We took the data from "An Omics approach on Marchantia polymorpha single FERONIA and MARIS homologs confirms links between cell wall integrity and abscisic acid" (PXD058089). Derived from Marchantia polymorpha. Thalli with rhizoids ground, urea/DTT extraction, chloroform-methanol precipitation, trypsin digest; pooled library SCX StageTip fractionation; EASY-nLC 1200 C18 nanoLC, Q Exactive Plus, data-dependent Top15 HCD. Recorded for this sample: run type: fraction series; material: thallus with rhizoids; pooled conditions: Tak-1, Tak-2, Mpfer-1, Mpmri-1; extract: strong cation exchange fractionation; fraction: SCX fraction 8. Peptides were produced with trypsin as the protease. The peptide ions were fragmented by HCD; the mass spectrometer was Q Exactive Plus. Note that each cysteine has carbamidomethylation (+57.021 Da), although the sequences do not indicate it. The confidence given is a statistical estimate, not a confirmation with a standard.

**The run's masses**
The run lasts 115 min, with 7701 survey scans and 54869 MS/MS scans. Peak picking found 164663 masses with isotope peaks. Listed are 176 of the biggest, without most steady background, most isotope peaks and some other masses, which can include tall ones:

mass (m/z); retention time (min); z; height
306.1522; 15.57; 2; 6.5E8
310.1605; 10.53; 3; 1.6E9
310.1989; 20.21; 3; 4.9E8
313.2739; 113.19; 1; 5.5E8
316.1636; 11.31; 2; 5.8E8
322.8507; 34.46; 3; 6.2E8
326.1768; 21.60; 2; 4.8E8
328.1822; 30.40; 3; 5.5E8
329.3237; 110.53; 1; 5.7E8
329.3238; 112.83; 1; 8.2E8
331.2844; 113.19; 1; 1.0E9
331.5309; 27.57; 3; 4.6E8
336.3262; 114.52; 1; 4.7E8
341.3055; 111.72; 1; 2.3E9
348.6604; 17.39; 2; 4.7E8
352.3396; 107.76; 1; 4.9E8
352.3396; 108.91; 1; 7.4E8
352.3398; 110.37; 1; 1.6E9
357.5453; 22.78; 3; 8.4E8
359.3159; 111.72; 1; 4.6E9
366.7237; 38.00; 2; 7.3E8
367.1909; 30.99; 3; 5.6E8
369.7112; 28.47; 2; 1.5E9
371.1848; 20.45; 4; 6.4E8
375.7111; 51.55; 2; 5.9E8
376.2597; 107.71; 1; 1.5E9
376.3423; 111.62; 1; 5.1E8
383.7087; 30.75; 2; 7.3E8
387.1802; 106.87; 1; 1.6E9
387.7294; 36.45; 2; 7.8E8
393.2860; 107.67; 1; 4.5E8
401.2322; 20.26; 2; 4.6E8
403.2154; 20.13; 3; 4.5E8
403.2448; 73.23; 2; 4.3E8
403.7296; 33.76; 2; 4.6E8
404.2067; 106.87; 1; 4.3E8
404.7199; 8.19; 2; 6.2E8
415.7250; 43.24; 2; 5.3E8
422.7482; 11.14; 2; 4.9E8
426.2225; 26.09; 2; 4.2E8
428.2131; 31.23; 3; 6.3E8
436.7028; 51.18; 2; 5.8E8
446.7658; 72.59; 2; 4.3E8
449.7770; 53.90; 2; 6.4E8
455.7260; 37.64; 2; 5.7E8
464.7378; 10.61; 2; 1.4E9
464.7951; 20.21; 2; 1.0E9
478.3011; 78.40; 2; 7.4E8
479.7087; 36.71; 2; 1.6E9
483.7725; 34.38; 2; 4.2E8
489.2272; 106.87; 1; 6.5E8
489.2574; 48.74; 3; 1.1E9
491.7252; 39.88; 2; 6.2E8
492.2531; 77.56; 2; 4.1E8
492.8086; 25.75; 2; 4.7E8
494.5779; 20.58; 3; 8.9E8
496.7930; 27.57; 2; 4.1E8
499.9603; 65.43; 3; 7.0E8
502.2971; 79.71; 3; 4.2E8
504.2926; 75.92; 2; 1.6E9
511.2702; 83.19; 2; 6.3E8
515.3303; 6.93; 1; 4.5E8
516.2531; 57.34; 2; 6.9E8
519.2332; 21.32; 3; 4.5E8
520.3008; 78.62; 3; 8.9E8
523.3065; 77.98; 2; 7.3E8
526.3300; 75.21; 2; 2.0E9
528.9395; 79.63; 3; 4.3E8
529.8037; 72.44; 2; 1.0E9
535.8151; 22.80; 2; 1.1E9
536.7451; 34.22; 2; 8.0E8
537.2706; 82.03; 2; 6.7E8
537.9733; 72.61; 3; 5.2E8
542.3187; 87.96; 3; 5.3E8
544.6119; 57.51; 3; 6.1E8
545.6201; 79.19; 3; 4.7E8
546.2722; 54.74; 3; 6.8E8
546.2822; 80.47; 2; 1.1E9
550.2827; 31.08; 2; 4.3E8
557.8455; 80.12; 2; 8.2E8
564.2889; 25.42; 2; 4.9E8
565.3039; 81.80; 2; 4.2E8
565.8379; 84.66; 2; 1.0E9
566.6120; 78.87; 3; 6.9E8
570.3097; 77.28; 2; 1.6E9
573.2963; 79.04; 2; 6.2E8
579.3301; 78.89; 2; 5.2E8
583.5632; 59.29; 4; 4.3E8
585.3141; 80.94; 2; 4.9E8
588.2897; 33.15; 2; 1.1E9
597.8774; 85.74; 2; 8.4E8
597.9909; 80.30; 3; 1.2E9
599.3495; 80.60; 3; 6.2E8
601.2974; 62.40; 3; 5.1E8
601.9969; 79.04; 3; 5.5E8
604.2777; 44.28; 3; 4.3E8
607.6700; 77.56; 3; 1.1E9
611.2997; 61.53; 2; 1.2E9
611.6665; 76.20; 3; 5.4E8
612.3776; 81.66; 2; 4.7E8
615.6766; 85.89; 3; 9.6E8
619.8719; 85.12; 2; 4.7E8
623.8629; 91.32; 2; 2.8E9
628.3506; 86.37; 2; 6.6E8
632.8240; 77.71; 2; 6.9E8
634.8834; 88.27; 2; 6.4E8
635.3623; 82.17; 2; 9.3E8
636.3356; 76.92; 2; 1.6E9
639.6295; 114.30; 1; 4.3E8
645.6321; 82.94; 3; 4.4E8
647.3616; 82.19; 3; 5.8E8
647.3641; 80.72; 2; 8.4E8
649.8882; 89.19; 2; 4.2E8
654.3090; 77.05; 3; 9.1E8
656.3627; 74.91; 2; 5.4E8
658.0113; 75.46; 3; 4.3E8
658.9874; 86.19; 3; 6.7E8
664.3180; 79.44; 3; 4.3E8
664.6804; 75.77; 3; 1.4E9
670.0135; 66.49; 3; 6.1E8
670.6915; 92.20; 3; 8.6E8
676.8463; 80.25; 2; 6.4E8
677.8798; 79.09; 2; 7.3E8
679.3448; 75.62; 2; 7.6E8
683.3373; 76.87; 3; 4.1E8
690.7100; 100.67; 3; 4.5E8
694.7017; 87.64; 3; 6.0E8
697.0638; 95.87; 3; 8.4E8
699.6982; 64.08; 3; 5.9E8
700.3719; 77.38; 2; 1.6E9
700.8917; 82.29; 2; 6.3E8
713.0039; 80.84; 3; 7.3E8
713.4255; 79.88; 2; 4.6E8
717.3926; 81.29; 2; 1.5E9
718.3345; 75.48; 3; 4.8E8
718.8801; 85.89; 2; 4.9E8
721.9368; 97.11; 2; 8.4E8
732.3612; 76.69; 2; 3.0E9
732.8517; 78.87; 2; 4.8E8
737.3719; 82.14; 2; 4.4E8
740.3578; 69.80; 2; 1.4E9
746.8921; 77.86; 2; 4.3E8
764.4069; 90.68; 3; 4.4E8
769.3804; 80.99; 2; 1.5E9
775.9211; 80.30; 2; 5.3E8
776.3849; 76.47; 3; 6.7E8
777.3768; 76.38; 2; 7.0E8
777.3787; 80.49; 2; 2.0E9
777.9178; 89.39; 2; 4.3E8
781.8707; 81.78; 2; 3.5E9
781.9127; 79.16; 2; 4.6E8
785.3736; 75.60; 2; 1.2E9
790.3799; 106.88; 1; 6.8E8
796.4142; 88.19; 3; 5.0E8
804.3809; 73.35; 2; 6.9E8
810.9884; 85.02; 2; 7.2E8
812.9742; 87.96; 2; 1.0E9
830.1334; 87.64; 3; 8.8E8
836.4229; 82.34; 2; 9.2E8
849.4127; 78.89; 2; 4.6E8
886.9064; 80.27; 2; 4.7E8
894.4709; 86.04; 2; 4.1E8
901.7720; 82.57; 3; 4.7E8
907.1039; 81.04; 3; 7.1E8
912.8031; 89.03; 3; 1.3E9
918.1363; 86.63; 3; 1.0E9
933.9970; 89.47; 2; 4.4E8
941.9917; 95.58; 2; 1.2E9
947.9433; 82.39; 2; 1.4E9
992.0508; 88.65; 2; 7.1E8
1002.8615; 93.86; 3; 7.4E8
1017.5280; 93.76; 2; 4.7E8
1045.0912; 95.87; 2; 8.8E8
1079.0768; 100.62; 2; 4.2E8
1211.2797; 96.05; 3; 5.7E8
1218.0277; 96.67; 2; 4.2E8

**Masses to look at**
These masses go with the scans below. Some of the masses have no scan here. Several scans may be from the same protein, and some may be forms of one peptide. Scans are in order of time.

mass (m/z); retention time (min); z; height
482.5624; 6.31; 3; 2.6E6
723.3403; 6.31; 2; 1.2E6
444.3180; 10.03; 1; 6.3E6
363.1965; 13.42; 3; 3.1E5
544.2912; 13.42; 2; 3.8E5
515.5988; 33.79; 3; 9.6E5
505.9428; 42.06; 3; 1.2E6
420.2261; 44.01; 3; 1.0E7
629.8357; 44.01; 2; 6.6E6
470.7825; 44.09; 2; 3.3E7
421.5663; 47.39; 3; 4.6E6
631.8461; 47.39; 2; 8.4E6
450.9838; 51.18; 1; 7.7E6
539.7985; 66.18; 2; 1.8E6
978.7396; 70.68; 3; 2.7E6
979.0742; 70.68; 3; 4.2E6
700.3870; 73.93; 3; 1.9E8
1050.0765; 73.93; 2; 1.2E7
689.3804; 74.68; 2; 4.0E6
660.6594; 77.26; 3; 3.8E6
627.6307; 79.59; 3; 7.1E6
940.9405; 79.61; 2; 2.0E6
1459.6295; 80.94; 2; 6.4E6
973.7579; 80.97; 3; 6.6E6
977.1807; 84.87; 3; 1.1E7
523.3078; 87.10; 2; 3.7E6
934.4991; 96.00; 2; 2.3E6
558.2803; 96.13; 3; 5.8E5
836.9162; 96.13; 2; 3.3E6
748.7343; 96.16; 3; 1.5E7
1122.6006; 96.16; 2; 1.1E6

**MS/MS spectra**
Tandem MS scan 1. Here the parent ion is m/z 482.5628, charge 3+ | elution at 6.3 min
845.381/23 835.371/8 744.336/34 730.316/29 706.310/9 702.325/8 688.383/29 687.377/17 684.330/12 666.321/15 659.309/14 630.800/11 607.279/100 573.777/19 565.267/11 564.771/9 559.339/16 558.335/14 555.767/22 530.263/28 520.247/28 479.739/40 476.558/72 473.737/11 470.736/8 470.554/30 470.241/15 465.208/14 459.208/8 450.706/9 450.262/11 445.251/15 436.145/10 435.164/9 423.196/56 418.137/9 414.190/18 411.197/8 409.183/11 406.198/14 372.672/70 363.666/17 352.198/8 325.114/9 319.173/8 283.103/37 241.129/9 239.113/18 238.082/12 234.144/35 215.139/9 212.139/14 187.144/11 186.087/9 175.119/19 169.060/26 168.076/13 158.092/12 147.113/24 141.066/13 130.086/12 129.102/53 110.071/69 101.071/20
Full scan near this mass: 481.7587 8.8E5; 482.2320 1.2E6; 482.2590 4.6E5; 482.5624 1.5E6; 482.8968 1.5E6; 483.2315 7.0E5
Sequence: QGNSTLTHSNSSGR [confident, 99%]
Protein: Fe2OG dioxygenase domain-containing protein (Mp_1g16590, A0AAF6AQW4)
Ion assignments:
y1	175.119
y3	319.173
y5	520.247
y6	607.279
y7	744.336
y7(2+)	372.672
y8	845.381
y8(2+)	423.196
y9(2+)	479.739
y10(2+)	530.263
y11(2+)	573.777
y12(2+)	630.800
y13(2+)	659.309
b2	186.087
y7-H2O(2+)	363.666
y8-H2O(2+)	414.190
y9-H2O(2+)	470.736
y11-H2O(2+)	564.771
y11-NH3(2+)	565.267
b2-H2O	168.076
b2-NH3	169.060
b3-NH3	283.103
b7-H2O	684.330
b8-H2O(2+)	411.197
a1	101.071
a2	158.092
precursor-H2O(3+)	476.558
int TL-CO	187.144
int TL	215.139
int TH	239.113
int LTH	352.198
immonium H	110.071

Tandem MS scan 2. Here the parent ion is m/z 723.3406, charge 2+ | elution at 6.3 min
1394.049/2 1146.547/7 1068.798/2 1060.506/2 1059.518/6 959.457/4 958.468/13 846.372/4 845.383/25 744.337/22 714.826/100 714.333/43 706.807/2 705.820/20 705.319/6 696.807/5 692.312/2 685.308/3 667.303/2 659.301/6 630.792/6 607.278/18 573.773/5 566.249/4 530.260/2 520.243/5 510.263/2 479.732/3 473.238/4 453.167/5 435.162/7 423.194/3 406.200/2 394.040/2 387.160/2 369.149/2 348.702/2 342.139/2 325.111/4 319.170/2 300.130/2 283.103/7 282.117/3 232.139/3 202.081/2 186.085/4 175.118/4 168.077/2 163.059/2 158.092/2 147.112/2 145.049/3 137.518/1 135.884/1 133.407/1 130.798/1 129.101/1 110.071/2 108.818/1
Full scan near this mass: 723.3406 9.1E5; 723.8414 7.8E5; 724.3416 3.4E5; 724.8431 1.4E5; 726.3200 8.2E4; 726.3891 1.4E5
Same neutral mass as scan 1, in a different charge state and at about the same time. Shared peaks include that scan's y7, y8, y8(2+), y9(2+), y10(2+), y11(2+), y12(2+) and y13(2+).
Sequence: QGNSTLTHSNSSGR [confident, 99%]
Protein: Fe2OG dioxygenase domain-containing protein (Mp_1g16590, A0AAF6AQW4)
Ion assignments:
y1	175.118
y2	232.139
y3	319.170
y4	406.200
y5	520.243
y6	607.278
y7	744.337
y8	845.383
y8(2+)	423.194
y9	958.468
y9(2+)	479.732
y10	1059.518
y10(2+)	530.260
y11	1146.547
y11(2+)	573.773
y12(2+)	630.792
y13(2+)	659.301
b2	186.085
b3	300.130
b4	387.160
b2-H2O	168.077
b3-H2O	282.117
b3-NH3	283.103
b4-H2O	369.149
b7-NH3	685.308
a2	158.092
precursor-H2O(2+)	714.333
precursor-NH3(2+)	714.826
int NS	202.081
immonium H	110.071

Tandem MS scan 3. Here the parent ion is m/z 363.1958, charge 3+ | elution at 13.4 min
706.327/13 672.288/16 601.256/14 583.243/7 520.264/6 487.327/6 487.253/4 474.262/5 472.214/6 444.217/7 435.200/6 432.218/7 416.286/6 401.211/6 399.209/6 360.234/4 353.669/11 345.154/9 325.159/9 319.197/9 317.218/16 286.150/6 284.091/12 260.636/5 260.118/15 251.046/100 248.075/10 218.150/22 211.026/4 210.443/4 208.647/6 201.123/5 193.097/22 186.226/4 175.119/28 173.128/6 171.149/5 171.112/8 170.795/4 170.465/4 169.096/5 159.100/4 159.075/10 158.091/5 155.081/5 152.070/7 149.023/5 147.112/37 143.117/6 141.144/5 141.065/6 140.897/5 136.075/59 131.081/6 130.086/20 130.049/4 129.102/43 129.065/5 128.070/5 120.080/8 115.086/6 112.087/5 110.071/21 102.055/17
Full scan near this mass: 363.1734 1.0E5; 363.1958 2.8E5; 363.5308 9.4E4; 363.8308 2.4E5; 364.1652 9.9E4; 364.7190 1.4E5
Sequence: ERGEEAVVAK [confident, 99%]
Protein: Uncharacterized protein (AXG93_2015s1250, A0A176W2V6)
Ion assignments:
y1	147.112
y2	218.150
y3	317.218
y4	416.286
y4(2+)	208.647
y5	487.327
b2	286.150
b4	472.214
b5	601.256
b6	672.288
y1-H2O	129.102
y1-NH3	130.086
y2-NH3	201.123
b3-H2O	325.159
b5-H2O	583.243
a1	102.055
a4	444.217
immonium R-NH3	112.087

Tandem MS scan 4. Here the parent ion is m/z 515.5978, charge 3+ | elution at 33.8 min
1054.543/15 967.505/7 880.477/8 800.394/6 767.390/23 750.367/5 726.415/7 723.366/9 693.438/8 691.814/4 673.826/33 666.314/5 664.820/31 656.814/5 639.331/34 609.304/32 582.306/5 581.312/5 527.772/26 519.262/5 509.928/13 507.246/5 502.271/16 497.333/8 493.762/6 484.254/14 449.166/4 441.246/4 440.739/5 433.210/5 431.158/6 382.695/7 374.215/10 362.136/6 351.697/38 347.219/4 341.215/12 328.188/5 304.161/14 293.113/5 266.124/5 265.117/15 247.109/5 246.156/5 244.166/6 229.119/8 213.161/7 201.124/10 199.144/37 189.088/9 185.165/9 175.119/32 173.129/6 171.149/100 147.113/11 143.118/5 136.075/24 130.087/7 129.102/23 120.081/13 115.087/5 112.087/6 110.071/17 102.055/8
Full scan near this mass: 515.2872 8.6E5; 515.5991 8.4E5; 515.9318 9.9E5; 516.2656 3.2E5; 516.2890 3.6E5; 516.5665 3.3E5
Sequence: VVEYSSLQHQQAR [confident, 99%]
Protein: RNA helicase (Mp_3g20650, A0AAF6B2Z9)
Ion assignments:
y1	175.119
y2	246.156
y3	374.215
y4	502.271
y5	639.331
y6	767.390
y7	880.477
y7(2+)	440.739
y8	967.505
y8(2+)	484.254
y9	1054.543
y9(2+)	527.772
y10(2+)	609.304
y11(2+)	673.826
y12(2+)	723.366
b2	199.144
b3	328.188
y6-NH3	750.367
y9-NH3(2+)	519.262
y11-H2O(2+)	664.820
a2	171.149
precursor-NH3(3+)	509.928
int SL-CO	173.129
int SL	201.124
int VE	229.119
int EY-CO	265.117
int QH	266.124
int EY	293.113
immonium E	102.055
immonium H	110.071
immonium R-NH3	112.087
immonium Y	136.075

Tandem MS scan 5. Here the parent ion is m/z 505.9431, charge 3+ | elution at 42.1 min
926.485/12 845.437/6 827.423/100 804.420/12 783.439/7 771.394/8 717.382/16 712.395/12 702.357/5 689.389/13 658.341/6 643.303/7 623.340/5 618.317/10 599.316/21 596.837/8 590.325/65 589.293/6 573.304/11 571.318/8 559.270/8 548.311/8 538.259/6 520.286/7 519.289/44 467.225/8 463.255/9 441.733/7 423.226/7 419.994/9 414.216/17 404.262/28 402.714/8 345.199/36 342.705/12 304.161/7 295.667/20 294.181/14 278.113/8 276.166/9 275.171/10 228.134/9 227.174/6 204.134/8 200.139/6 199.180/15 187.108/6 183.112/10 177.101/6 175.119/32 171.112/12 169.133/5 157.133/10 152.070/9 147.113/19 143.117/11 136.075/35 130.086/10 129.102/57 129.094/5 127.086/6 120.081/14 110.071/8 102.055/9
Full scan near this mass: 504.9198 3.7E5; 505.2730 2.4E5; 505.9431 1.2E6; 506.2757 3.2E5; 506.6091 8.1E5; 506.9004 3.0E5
Sequence: ALREELDVADKTR [confident, 99%]
Protein: Uncharacterized protein (AXG93_2015s1250, A0A176W2V6)
Ion assignments:
y1	175.119
y2	276.166
y3	404.262
y4	519.289
y5	590.325
y5(2+)	295.667
y6	689.389
y6(2+)	345.199
y7	804.420
y7(2+)	402.714
b5	599.316
b6	712.395
b7	827.423
b7(2+)	414.216
b8	926.485
y5-NH3	573.304
a2	157.133
a5	571.318
int VA-CO	143.117
int VA	171.112
immonium E	102.055

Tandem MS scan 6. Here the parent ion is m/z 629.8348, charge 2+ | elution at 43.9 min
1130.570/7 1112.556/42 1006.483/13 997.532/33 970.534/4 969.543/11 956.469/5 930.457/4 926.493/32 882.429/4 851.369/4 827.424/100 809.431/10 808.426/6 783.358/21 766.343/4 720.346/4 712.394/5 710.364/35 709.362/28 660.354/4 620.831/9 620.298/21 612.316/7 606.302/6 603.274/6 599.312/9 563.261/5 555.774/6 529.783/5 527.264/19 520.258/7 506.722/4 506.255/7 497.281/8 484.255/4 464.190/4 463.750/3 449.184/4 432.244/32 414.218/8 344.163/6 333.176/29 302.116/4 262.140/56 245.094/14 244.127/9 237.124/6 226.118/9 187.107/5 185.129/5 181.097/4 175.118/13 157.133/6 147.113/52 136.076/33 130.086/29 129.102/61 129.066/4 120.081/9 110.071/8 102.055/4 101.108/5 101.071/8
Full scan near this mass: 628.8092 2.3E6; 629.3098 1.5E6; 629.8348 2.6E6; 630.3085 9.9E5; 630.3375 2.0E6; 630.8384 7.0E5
Relative to scan 5, the neutral mass is about 257.15 Da lighter. The peaks in common include that scan's b5, b6, b7, b7(2+) and b8. Moved by the same mass: scan 5's y3 to 147.113 (y1 here), y4 to 262.140 (y2 here), y5 to 333.176 (y3 here), y6 to 432.244 (y4 here).
Sequence: ALREELDVADK [confident, 99%]
Protein: Uncharacterized protein (AXG93_2015s1250, A0A176W2V6)
Ion assignments:
y1	147.113
y2	262.140
y3	333.176
y4	432.244
y6	660.354
b2	185.129
b5	599.312
b6	712.394
b7	827.424
b7(2+)	414.218
b8	926.493
b8(2+)	463.750
b9	997.532
b10	1112.556
y1-H2O	129.102
y1-NH3	130.086
y2-H2O	244.127
a2	157.133
precursor-H2O(2+)	620.831
immonium K	101.108
immonium E	102.055
Probably co-isolated: KLYQTQEDVYNTTER, 3+, precursor 629.98. Ions: y1 175.118, y4 506.255, y5 620.298, y6 783.358, y7 882.429, b8 1006.483

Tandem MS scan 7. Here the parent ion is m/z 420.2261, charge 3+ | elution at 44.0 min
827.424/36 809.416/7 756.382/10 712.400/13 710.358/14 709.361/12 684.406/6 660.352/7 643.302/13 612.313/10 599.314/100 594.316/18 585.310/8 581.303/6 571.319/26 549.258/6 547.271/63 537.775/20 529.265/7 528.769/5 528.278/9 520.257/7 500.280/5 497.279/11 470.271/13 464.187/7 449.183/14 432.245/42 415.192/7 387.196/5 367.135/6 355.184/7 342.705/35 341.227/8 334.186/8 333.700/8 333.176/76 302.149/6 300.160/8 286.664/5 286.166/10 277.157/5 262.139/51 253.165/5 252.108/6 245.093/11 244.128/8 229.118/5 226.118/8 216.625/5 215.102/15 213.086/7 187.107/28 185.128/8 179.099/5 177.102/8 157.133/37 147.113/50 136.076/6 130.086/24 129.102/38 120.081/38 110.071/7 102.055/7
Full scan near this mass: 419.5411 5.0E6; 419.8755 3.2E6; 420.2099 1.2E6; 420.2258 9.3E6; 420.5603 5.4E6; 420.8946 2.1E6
The same neutral mass as scan 6, at another charge and at about the same time. The peaks in common include that scan's b5, b6, b7, y1, y2, y3, y4 and y6.
Sequence: ALREELDVADK [confident, 99%]
Protein: Uncharacterized protein (AXG93_2015s1250, A0A176W2V6)
Ion assignments:
y1	147.113
y2	262.139
y3	333.176
y4	432.245
y4(2+)	216.625
y5	547.271
y6	660.352
y9(2+)	537.775
y10(2+)	594.316
b2	185.128
b3	341.227
b4	470.271
b5	599.314
b5(2+)	300.160
b6	712.400
b7	827.424
y1-H2O	129.102
y1-NH3	130.086
y2-H2O	244.128
y5-H2O	529.265
y9-H2O(2+)	528.769
y10-H2O(2+)	585.310
b5-H2O	581.303
b7-H2O	809.416
a2	157.133
a5	571.319
a6	684.406
int DV-CO	187.107
int DV	215.102
int LD	229.118
int REE	415.192
int LREE	528.278
immonium E	102.055
Probably co-isolated: FGPM[+15.9949]VPDGGHVK, 3+, precursor 419.54. Ions: b3 302.149, b4 449.183, y5 497.279, y7 709.361

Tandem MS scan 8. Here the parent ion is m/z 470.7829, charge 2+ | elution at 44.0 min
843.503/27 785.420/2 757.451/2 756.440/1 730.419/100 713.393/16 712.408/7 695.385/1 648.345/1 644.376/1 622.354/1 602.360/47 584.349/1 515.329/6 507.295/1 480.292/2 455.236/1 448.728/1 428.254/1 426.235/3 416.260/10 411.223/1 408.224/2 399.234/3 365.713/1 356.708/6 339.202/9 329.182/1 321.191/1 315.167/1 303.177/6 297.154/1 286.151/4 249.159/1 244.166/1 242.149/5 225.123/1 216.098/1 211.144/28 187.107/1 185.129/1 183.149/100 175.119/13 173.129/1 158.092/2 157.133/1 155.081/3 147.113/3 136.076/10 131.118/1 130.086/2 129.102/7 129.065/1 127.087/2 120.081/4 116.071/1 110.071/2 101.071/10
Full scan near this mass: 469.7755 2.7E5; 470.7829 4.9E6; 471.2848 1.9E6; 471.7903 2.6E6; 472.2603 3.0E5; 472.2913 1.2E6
Sequence: PIQSVLQR [confident, 99%]
Protein: Legume lectin domain-containing protein (AXG93_4751s1310, A0A176VE99)
Ion assignments:
y1	175.119
y2	303.177
y3	416.260
y4	515.329
y5	602.360
y6	730.419
y6(2+)	365.713
y7	843.503
b2	211.144
b3	339.202
b4	426.235
y1-NH3	158.092
y2-NH3	286.151
y3-NH3	399.234
y5-H2O	584.349
y6-H2O	712.408
y6-NH3	713.393
y6-H2O(2+)	356.708
b3-H2O	321.191
b4-H2O	408.224
b5-H2O	507.295
a2	183.149
int SV	187.107
int QS	216.098
int IQ	242.149
int QSV-H2O	297.154
int QSV	315.167
int IQS	329.182
immonium Q	101.071

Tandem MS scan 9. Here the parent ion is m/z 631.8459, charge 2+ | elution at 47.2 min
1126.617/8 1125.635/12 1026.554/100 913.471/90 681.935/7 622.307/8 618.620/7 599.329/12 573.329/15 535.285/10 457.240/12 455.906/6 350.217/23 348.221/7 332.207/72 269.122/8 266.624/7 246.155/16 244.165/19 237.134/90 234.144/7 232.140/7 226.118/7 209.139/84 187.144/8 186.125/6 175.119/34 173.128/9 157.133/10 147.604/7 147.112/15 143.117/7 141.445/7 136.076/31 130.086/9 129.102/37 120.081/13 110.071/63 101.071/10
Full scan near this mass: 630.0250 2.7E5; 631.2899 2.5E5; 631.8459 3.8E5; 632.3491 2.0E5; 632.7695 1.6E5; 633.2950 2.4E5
Sequence: HVLPQDVVEAR [confident, 99%]
Protein: Uncharacterized protein (AXG93_2015s1250, A0A176W2V6)
Ion assignments:
y1	175.119
y2	246.155
y5	573.329
y8	913.471
y8(2+)	457.240
y9	1026.554
b2	237.134
b3	350.217
b3-H2O	332.207
a2	209.139
int PQ	226.118
immonium Q	101.071
immonium H	110.071

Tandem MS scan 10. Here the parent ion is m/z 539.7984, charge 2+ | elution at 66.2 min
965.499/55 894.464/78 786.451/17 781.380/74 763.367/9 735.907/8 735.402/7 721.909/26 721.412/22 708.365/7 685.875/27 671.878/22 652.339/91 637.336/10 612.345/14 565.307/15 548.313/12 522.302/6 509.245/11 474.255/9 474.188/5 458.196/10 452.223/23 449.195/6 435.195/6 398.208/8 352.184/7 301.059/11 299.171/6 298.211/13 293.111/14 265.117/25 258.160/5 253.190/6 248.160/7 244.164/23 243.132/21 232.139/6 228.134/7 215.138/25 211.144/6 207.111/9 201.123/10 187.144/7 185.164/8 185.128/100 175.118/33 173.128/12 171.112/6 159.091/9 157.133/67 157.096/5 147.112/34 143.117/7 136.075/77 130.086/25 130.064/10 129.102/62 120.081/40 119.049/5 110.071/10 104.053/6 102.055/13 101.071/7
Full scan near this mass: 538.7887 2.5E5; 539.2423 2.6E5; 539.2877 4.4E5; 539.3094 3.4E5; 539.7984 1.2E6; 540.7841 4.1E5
Sequence: IALESIYNR [confident, 99%]
Protein: Uncharacterized protein (AXG93_1543s1310, A0A176VXG7)
Ion assignments:
y1	175.118
y3	452.223
y4	565.307
y5	652.339
y6	781.380
y7	894.464
y8	965.499
b2	185.128
b3	298.211
y3-NH3	435.195
y6-H2O	763.367
a2	157.133
int SI-CO	173.128
int SI	201.123
int LE-CO	215.138
int LE	243.132
immonium E	102.055
immonium Y	136.075

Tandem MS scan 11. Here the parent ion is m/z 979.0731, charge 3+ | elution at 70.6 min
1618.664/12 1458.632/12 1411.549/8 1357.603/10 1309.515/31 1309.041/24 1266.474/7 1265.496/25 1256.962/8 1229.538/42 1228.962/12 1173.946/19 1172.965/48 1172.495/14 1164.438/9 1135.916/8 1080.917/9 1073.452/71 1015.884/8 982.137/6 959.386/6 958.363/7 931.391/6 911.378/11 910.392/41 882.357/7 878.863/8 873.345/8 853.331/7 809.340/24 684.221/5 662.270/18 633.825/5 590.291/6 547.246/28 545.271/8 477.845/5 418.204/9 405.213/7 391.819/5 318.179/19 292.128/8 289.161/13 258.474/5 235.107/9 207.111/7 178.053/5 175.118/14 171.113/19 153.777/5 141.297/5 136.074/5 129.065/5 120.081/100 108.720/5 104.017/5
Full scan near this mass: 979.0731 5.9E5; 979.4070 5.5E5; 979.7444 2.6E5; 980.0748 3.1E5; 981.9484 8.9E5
Sequence: LGFSGQGQEDCHCTQGVYTFDEENR picked at isotope +1 [confident, 99%]
Protein: Lipocalin/cytosolic fatty-acid binding domain-containing protein (AXG93_2294s1110, A0A176WHH1)
Ion assignments:
y1	175.118
y2	289.161
y3	418.204
y4	547.246
y5	662.270
y6	809.340
y7	910.392
y8	1073.452
y10	1229.538
y11	1357.603
y12	1458.632
y13	1618.664
y16(2+)	1015.884
y19(2+)	1172.965
y21(2+)	1265.496
y22(2+)	1309.041
b2	171.113
b3	318.179
b4	405.213
b6	590.291
b15(2+)	853.331
b17(2+)	931.391
y19-NH3(2+)	1164.438
b16-NH3(2+)	873.345
int FS-CO	207.111
int FS	235.107
int GFS	292.128
immonium F	120.081
immonium Y	136.074

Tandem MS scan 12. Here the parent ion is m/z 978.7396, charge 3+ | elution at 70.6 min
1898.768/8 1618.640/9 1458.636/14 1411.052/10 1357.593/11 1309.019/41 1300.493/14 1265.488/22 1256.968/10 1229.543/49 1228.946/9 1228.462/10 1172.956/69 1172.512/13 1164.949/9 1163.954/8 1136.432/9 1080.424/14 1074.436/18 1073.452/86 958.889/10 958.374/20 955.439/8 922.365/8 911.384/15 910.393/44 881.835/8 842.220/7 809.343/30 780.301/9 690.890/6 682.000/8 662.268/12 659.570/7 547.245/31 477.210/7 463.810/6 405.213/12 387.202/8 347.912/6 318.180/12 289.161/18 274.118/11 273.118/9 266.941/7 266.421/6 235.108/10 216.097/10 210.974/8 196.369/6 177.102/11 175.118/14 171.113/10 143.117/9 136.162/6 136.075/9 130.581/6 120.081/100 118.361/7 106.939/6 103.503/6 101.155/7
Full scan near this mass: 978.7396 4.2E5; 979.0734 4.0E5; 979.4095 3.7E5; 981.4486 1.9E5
Sequence: LGFSGQGQEDCHCTQGVYTFDEENR [confident, 99%]
Protein: Lipocalin/cytosolic fatty-acid binding domain-containing protein (AXG93_2294s1110, A0A176WHH1)
Ion assignments:
y1	175.118
y2	289.161
y4	547.245
y5	662.268
y6	809.343
y7	910.393
y8	1073.452
y9	1172.512
y10	1229.543
y11	1357.593
y12	1458.636
y15(2+)	958.374
y17(2+)	1080.424
y19(2+)	1172.956
y21(2+)	1265.488
y22(2+)	1309.019
y24(2+)	1411.052
b2	171.113
b3	318.180
b4	405.213
b16(2+)	881.835
y15-NH3	1898.768
y19-H2O(2+)	1163.954
y20-NH3(2+)	1228.462
y21-NH3(2+)	1256.968
y22-NH3(2+)	1300.493
b4-H2O	387.202
b14-H2O(2+)	780.301
b17-H2O(2+)	922.365
a2	143.117
int FS	235.108
int SGQ	273.118
immonium F	120.081
immonium Y	136.075

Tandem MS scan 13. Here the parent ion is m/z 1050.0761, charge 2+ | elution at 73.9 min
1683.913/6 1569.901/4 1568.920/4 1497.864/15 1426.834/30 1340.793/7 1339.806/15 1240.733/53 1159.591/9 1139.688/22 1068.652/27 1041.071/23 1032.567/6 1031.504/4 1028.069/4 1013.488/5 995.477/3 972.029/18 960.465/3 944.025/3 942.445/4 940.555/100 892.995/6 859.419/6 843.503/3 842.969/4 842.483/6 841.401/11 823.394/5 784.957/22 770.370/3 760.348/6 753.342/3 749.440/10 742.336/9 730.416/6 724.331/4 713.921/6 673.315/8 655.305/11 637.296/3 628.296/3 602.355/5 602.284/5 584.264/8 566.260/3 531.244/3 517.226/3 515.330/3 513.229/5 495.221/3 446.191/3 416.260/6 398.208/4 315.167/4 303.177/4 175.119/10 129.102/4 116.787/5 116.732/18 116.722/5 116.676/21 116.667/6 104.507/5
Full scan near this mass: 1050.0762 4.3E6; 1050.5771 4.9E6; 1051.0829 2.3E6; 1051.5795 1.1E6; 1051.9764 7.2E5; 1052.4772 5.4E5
Compared with scan 8, this peptide measures about 1158.59 Da heavier. The peaks in common include that scan's y1, y2, y3, y4, y5, y6 and y7.
Sequence: GVGTTDAASVTAKPIQSVLQR [confident, 99%]
Protein: Legume lectin domain-containing protein (AXG93_4751s1310, A0A176VE99)
Ion assignments:
y1	175.119
y2	303.177
y3	416.260
y4	515.330
y5	602.355
y6	730.416
y7	843.503
y8	940.555
y9	1068.652
y10	1139.688
y11	1240.733
y12	1339.806
y13	1426.834
y13(2+)	713.921
y14	1497.864
y14(2+)	749.440
y15	1568.920
y15(2+)	784.957
y17(2+)	892.995
y19(2+)	972.029
b4	315.167
b6	531.244
b7	602.284
b8	673.315
b9	760.348
b10	859.419
b11	960.465
b12	1031.504
b13	1159.591
b5-H2O	398.208
b6-H2O	513.229
b7-H2O	584.264
b8-H2O	655.305
b9-H2O	742.336
b10-H2O	841.401
b11-H2O	942.445
b12-H2O	1013.488
a2	129.102
precursor-H2O(2+)	1041.071

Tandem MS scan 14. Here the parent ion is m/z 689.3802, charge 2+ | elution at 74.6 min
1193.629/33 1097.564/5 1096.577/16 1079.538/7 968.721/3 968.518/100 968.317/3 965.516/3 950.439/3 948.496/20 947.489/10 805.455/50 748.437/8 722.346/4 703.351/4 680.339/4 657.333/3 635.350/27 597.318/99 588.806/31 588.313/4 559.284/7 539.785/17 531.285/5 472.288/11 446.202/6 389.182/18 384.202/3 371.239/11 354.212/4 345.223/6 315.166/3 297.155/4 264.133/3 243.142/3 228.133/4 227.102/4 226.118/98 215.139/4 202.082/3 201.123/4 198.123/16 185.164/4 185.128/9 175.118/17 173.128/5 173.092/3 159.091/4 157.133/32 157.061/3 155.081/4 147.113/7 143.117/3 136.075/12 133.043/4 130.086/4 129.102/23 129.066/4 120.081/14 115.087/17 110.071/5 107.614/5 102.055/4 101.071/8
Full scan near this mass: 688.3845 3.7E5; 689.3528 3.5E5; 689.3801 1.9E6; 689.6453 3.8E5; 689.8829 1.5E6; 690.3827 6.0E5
Sequence: AIPQYGLYTPVR [confident, 99%]
Protein: Uncharacterized protein (AXG93_369s1020, A0A176VSK8)
Ion assignments:
y1	175.118
y3	371.239
y4	472.288
y5	635.350
y6	748.437
y7	805.455
y8	968.518
y9	1096.577
y10	1193.629
y10(2+)	597.318
b2	185.128
y3-NH3	354.212
y9-H2O(2+)	539.785
y10-H2O(2+)	588.313
y10-NH3(2+)	588.806
a2	157.133
int PQ-CO	198.123
int PQ	226.118
int PQY	389.182
int PQYG	446.202
int PQYGL	559.284
int PQYGLY	722.346
immonium Q	101.071
immonium Y	136.075

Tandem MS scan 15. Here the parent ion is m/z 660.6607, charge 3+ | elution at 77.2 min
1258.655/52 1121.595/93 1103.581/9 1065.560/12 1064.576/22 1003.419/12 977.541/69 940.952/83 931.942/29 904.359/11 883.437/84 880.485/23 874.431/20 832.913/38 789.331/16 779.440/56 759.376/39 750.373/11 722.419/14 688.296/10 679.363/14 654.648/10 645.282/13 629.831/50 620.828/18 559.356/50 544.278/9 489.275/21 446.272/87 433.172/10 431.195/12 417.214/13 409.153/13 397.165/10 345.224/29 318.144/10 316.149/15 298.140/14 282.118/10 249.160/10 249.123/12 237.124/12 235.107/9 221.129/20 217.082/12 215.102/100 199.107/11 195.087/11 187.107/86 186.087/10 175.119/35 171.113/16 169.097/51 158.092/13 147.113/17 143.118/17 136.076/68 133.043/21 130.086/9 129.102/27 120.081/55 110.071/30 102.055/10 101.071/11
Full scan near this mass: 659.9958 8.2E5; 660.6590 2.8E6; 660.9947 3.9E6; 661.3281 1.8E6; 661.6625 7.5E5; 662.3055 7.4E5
Sequence: VDTFCVHGSPTGYITGIR [confident, 99%]
Protein: Lipocalin/cytosolic fatty-acid binding domain-containing protein (AXG93_2294s1110, A0A176WHH1)
Ion assignments:
y1	175.119
y3	345.224
y4	446.272
y5	559.356
y6	722.419
y7	779.440
y8	880.485
y9	977.541
y9(2+)	489.275
y10	1064.576
y11	1121.595
y12	1258.655
y12(2+)	629.831
y13(2+)	679.363
y14(2+)	759.376
y15(2+)	832.913
y16(2+)	883.437
y17(2+)	940.952
b2	215.102
b3	316.149
y1-NH3	158.092
y11-H2O	1103.581
y12-H2O(2+)	620.828
y14-H2O(2+)	750.373
y16-H2O(2+)	874.431
y17-H2O(2+)	931.942
b3-H2O	298.140
a2	187.107
int GI-CO	143.118
int GI	171.113
int HG	195.087
int PT	199.107
int DT	217.082
int TF-CO	221.129
int TF	249.123
int HGS	282.118
int CVH	397.165
int TFC	409.153
immonium H	110.071
immonium F	120.081
immonium C(cam)	133.043
immonium Y	136.076

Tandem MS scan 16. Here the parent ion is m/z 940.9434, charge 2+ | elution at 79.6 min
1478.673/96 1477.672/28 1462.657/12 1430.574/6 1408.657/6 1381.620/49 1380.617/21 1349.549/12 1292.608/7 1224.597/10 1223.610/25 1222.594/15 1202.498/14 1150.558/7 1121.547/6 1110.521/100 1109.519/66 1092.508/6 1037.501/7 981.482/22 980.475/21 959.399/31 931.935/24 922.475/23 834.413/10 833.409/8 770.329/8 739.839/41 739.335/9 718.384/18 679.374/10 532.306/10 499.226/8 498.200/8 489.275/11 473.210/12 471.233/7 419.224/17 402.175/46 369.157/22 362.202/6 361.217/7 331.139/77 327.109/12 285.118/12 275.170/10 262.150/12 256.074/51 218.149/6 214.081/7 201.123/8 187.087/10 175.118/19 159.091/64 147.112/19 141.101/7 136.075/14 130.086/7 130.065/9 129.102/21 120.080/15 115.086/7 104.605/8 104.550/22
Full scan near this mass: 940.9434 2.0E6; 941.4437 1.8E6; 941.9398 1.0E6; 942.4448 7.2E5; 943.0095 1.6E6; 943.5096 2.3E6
Sequence: SRNDEELDGWFLGSGAK [confident, 99%]
Protein: Uncharacterized protein (AXG93_2015s1250, A0A176W2V6)
Ion assignments:
y1	147.112
y2	218.149
y3	275.170
y4	362.202
y5	419.224
y6	532.306
y7	679.374
y9	922.475
y10	1037.501
y13	1408.657
b4	473.210
b8	959.399
b10	1202.498
b12	1462.657
y1-H2O	129.102
y1-NH3	130.086
y2-NH3	201.123
precursor-H2O(2+)	931.935
immonium F	120.080
immonium W	159.091

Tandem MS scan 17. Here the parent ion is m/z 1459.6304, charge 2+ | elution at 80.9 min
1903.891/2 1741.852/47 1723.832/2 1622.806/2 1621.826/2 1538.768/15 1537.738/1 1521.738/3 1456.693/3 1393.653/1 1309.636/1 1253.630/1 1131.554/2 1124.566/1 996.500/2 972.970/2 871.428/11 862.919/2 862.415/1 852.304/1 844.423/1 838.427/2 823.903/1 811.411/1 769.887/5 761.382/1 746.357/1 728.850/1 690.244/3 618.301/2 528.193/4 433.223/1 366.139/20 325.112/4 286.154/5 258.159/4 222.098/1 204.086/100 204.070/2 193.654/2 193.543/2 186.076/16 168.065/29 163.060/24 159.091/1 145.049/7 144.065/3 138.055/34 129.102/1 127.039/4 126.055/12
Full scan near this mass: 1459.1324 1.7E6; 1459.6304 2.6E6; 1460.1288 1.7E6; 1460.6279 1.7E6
Sequence: WVFNAQSANLFN[+1378.4757]K picked at isotope +1 [fairly confident, 90%]
Protein: Legume lectin domain-containing protein (AXG93_4751s1310, A0A176VE99)
Ion assignments:
y11	1253.630
b2	286.154
b3	433.223
b5	618.301
b6	746.357
b10	1131.554
y1-H2O	129.102
a2	258.159
oxonium HexNAc fragment	138.055
oxonium HexNAc fragment	144.065
oxonium HexNAc-2H2O	168.065
oxonium HexNAc-H2O	186.076
oxonium HexNAc	204.086
oxonium HexHexNAc	366.139
oxonium Hex2HexNAc	528.193
Y0(2+)	769.887
Y1(2+)	871.428
Y2(2+)	972.970
Y0	1538.768
Y1	1741.852
immonium W	159.091

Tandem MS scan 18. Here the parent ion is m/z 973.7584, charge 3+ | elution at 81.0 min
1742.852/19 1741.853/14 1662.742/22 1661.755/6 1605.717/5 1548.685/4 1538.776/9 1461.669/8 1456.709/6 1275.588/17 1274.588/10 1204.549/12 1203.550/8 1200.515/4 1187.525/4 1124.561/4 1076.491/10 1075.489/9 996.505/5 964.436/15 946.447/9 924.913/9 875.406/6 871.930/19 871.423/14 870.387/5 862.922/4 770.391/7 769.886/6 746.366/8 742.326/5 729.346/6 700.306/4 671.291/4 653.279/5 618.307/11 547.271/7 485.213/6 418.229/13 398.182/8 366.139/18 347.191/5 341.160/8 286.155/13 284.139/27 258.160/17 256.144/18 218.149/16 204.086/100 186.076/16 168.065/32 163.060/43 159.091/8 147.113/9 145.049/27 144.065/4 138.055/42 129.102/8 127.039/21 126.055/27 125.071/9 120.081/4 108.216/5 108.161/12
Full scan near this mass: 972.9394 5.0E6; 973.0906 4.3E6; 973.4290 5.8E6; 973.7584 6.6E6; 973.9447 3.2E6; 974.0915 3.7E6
Sequence: WVFNAQSANLFN[+1378.4757]K picked at isotope +2 [fairly confident, 90%]
Protein: Legume lectin domain-containing protein (AXG93_4751s1310, A0A176VE99)
Ion assignments:
y1	147.113
b2	286.155
b4	547.271
b5	618.307
b6	746.366
y1-H2O	129.102
b6-NH3	729.346
a2	258.160
oxonium HexNAc fragment	138.055
oxonium HexNAc fragment	144.065
oxonium HexNAc-2H2O	168.065
oxonium HexNAc-H2O	186.076
oxonium HexNAc	204.086
oxonium HexHexNAc	366.139
Y0(2+)	769.886
Y1(2+)	871.423
Y0	1538.776
Y1	1741.853
immonium F	120.081
immonium W	159.091
Y0(2+) 13C	770.391
Y1(2+) 13C	871.930
Y1 13C	1742.852

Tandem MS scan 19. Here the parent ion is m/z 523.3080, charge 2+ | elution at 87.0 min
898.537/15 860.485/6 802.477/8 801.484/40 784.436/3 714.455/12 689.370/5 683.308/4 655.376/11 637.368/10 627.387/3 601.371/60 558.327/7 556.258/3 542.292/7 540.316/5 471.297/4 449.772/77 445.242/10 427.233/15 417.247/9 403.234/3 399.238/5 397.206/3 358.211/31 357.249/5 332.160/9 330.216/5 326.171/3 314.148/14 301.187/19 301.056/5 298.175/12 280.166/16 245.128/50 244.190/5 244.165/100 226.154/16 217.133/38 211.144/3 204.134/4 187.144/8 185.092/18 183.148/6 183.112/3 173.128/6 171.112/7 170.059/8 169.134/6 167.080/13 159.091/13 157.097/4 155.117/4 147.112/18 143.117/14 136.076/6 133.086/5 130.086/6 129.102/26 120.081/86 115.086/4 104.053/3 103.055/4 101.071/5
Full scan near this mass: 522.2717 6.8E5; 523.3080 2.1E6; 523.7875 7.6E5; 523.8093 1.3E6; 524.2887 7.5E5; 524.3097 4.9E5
Sequence: FPSIPFIPK [confident, 99%]
Protein: Lipocalin/cytosolic fatty-acid binding domain-containing protein (AXG93_2294s1110, A0A176WHH1)
Ion assignments:
y1	147.112
y2	244.165
y3	357.249
y5	601.371
y5(2+)	301.187
y6	714.455
y7	801.484
y8	898.537
y8(2+)	449.772
b2	245.128
b3	332.160
b4	445.242
b5	542.292
b6	689.370
y1-H2O	129.102
y1-NH3	130.086
y2-H2O	226.154
b3-H2O	314.148
b4-H2O	427.233
b7-H2O	784.436
a2	217.133
a4	417.247
int PS-CO	157.097
int PS-H2O	167.080
int IP-CO	183.148
int PS	185.092
int IP	211.144
int PSI-H2O	280.166
int PSI	298.175
int IPF	358.211
int IPFI	471.297
int PSIPFI	655.376
immonium F	120.081

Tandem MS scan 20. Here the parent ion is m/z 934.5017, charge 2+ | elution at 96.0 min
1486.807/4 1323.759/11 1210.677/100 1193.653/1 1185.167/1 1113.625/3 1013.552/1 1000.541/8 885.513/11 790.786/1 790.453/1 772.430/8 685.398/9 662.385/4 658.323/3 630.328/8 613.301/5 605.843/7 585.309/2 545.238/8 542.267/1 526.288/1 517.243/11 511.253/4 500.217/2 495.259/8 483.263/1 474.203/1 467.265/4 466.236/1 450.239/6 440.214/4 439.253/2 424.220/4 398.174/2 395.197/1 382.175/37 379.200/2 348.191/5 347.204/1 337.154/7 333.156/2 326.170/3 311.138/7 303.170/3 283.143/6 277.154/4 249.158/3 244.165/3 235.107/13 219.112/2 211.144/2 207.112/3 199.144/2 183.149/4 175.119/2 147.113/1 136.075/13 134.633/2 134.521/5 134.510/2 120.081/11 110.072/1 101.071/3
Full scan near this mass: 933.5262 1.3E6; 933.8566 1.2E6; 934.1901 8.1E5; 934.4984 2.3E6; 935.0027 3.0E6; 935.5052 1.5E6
Sequence: YAFYLPIDLSPQLATR [confident, 99%]
Protein: Legume lectin domain-containing protein (AXG93_4751s1310, A0A176VE99)
Ion assignments:
y1	175.119
y3	347.204
y6	685.398
y7	772.430
y8	885.513
y9	1000.541
y10	1113.625
y11	1210.677
y11(2+)	605.843
y12	1323.759
y12(2+)	662.385
b2	235.107
b3	382.175
b4	545.238
b5	658.323
y11-NH3	1193.653
a2	207.112
a4	517.243
a5	630.328
int LP-CO	183.149
int LP	211.144
int AF	219.112
int YL-CO	249.158
int YL	277.154
int FY-CO	283.143
int FY	311.138
int PID	326.170
int FYL	424.220
int LPID	439.253
int AFYL	495.259
int PIDLS	526.288
immonium Q	101.071
immonium F	120.081
immonium Y	136.075

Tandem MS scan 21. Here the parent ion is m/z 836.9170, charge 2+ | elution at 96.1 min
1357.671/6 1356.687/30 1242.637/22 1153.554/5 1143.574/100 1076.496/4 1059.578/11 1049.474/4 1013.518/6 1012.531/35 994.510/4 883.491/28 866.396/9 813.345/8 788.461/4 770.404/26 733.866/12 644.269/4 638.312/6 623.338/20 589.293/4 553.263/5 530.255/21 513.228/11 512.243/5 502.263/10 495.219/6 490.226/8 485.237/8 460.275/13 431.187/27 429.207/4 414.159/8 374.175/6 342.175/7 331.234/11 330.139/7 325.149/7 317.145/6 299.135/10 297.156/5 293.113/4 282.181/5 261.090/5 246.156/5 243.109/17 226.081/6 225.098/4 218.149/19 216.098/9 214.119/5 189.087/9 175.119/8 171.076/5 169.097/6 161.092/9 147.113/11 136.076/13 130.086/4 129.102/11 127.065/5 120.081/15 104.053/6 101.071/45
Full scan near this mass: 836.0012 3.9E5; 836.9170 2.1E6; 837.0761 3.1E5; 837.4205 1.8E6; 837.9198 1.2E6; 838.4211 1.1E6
Sequence: TSQNVMELFYEIAK [confident, 99%]
Protein: Uncharacterized protein (AXG93_2318s1020, A0A176VR73)
Ion assignments:
y1	147.113
y2	218.149
y3	331.234
y4	460.275
y5	623.338
y6	770.404
y7	883.491
y8	1012.531
y9	1143.574
y10	1242.637
y11	1356.687
b2	189.087
b3	317.145
b4	431.187
b5	530.255
y1-H2O	129.102
y1-NH3	130.086
y12-H2O(2+)	733.866
b2-H2O	171.076
b3-H2O	299.135
b4-NH3	414.159
b5-H2O	512.243
b5-NH3	513.228
b6-NH3	644.269
a2	161.092
a5	502.263
int NV	214.119
int SQ	216.098
int QN	243.109
int ME	261.090
int YE	293.113
int SQN	330.139
int QNV	342.175
int MEL	374.175
int SQNV	429.207
int ELFY	553.263
immonium Q	101.071
immonium M	104.053
immonium F	120.081
immonium Y	136.076

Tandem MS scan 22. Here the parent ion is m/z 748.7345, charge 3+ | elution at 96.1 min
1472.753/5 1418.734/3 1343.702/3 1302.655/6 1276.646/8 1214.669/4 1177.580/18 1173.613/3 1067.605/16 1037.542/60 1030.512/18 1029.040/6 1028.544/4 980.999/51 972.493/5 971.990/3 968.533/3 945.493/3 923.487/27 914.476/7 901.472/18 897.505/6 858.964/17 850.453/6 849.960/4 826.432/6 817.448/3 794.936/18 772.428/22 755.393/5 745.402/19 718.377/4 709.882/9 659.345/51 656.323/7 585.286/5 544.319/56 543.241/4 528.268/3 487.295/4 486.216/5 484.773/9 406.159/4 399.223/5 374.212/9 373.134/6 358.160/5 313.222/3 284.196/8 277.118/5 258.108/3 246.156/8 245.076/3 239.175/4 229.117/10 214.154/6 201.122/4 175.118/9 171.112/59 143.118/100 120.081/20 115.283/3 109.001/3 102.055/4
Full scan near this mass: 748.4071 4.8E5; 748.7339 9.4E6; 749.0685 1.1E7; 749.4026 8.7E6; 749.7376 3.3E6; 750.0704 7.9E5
Sequence: AVLDEQVAK[+14.0157]VFEEIDGLQAR [fairly confident, 90%]
Protein: Uncharacterized protein (AXG93_2015s1250, A0A176W2V6)
Ion assignments:
y1	175.118
y2	246.156
y3	374.212
y4	487.295
y5	544.319
y6	659.345
y7	772.428
y8	901.472
y9	1030.512
y10	1177.580
y11	1276.646
y12(2+)	709.882
y13(2+)	745.402
y14(2+)	794.936
y15(2+)	858.964
y16(2+)	923.487
y17(2+)	980.999
y18(2+)	1037.542
b2	171.112
b3	284.196
b4	399.223
b5	528.268
b6	656.323
b7	755.393
b8	826.432
b9	968.533
b9(2+)	484.773
b10	1067.605
b11	1214.669
b13	1472.753
y15-H2O(2+)	849.960
y15-NH3(2+)	850.453
y16-H2O(2+)	914.476
y17-H2O(2+)	971.990
y17-NH3(2+)	972.493
y18-H2O(2+)	1028.544
a2	143.118
int LD-CO	201.122
int AK[+14.0157]	214.154
int LD	229.117
int DE	245.076
int EQ	258.108
int FE	277.118
int VAK[+14.0157]	313.222
int LDE	358.160
int DEQ	373.134
int FEE	406.159
int LDEQ	486.216
immonium E	102.055
immonium F	120.081
y18-H2O(2+) 13C	1029.040

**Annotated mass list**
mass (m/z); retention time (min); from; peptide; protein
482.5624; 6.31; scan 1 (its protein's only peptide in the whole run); QGNSTLTHSNSSGR; Fe2OG dioxygenase domain-containing protein (A0AAF6AQW4) (rests on one peptide)
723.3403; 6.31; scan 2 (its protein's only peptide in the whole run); QGNSTLTHSNSSGR; Fe2OG dioxygenase domain-containing protein (A0AAF6AQW4) (rests on one peptide)
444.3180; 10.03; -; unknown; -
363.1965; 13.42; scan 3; ERGEEAVVAK; Uncharacterized protein (A0A176W2V6)
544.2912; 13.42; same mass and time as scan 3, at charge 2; ERGEEAVVAK; Uncharacterized protein (A0A176W2V6)
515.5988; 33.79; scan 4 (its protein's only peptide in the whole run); VVEYSSLQHQQAR; RNA helicase (A0AAF6B2Z9) (rests on one peptide)
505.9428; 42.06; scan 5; ALREELDVADKTR; Uncharacterized protein (A0A176W2V6)
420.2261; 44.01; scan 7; ALREELDVADK; Uncharacterized protein (A0A176W2V6)
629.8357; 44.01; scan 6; ALREELDVADK; Uncharacterized protein (A0A176W2V6)
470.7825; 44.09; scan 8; PIQSVLQR; Legume lectin domain-containing protein (A0A176VE99)
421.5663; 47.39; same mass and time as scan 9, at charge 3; HVLPQDVVEAR; Uncharacterized protein (A0A176W2V6)
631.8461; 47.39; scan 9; HVLPQDVVEAR; Uncharacterized protein (A0A176W2V6)
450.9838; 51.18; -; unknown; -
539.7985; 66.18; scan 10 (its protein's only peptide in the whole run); IALESIYNR; Uncharacterized protein (A0A176VXG7) (rests on one peptide)
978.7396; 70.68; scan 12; LGFSGQGQEDCHCTQGVYTFDEENR; Lipocalin/cytosolic fatty-acid binding domain-containing protein (A0A176WHH1)
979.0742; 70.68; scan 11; LGFSGQGQEDCHCTQGVYTFDEENR picked at isotope +1; Lipocalin/cytosolic fatty-acid binding domain-containing protein (A0A176WHH1)
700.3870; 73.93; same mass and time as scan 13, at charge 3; GVGTTDAASVTAKPIQSVLQR; Legume lectin domain-containing protein (A0A176VE99)
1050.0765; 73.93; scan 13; GVGTTDAASVTAKPIQSVLQR; Legume lectin domain-containing protein (A0A176VE99)
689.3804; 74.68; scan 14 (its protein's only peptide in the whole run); AIPQYGLYTPVR; Uncharacterized protein (A0A176VSK8) (rests on one peptide)
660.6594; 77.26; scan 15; VDTFCVHGSPTGYITGIR; Lipocalin/cytosolic fatty-acid binding domain-containing protein (A0A176WHH1)
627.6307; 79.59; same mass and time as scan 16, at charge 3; SRNDEELDGWFLGSGAK; Uncharacterized protein (A0A176W2V6)
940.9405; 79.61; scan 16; SRNDEELDGWFLGSGAK; Uncharacterized protein (A0A176W2V6)
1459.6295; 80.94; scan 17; WVFNAQSANLFN[+1378.4757]K picked at isotope +1; Legume lectin domain-containing protein (A0A176VE99)
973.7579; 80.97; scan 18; WVFNAQSANLFN[+1378.4757]K picked at isotope +2; Legume lectin domain-containing protein (A0A176VE99)
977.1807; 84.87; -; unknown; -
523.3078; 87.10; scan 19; FPSIPFIPK; Lipocalin/cytosolic fatty-acid binding domain-containing protein (A0A176WHH1)
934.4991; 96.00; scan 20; YAFYLPIDLSPQLATR; Legume lectin domain-containing protein (A0A176VE99)
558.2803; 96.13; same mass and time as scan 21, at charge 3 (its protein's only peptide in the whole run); TSQNVMELFYEIAK; Uncharacterized protein (A0A176VR73) (rests on one peptide)
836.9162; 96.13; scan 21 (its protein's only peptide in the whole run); TSQNVMELFYEIAK; Uncharacterized protein (A0A176VR73) (rests on one peptide)
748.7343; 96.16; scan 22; AVLDEQVAK[+14.0157]VFEEIDGLQAR; Uncharacterized protein (A0A176W2V6)
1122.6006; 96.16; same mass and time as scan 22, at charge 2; AVLDEQVAK[+14.0157]VFEEIDGLQAR; Uncharacterized protein (A0A176W2V6)

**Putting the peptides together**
- Scans 3, 5, 6, 7, 9, 16 and 22: 6 peptides of Uncharacterized protein (AXG93_2015s1250, A0A176W2V6). These scans cover residues 42-61, 77-87, 106-118, 366-382 and 452-461 of its 545 residues.
- Scans 8, 13, 17, 18 and 20: 4 peptides of Legume lectin domain-containing protein (AXG93_4751s1310, A0A176VE99). These scans cover residues 81-93, 119-139 and 262-277 of its 295 residues.
- Scans 11, 12, 15 and 19: 3 peptides of Lipocalin/cytosolic fatty-acid binding domain-containing protein (AXG93_2294s1110, A0A176WHH1). These scans cover residues 323-347, 351-368 and 400-408 of its 527 residues.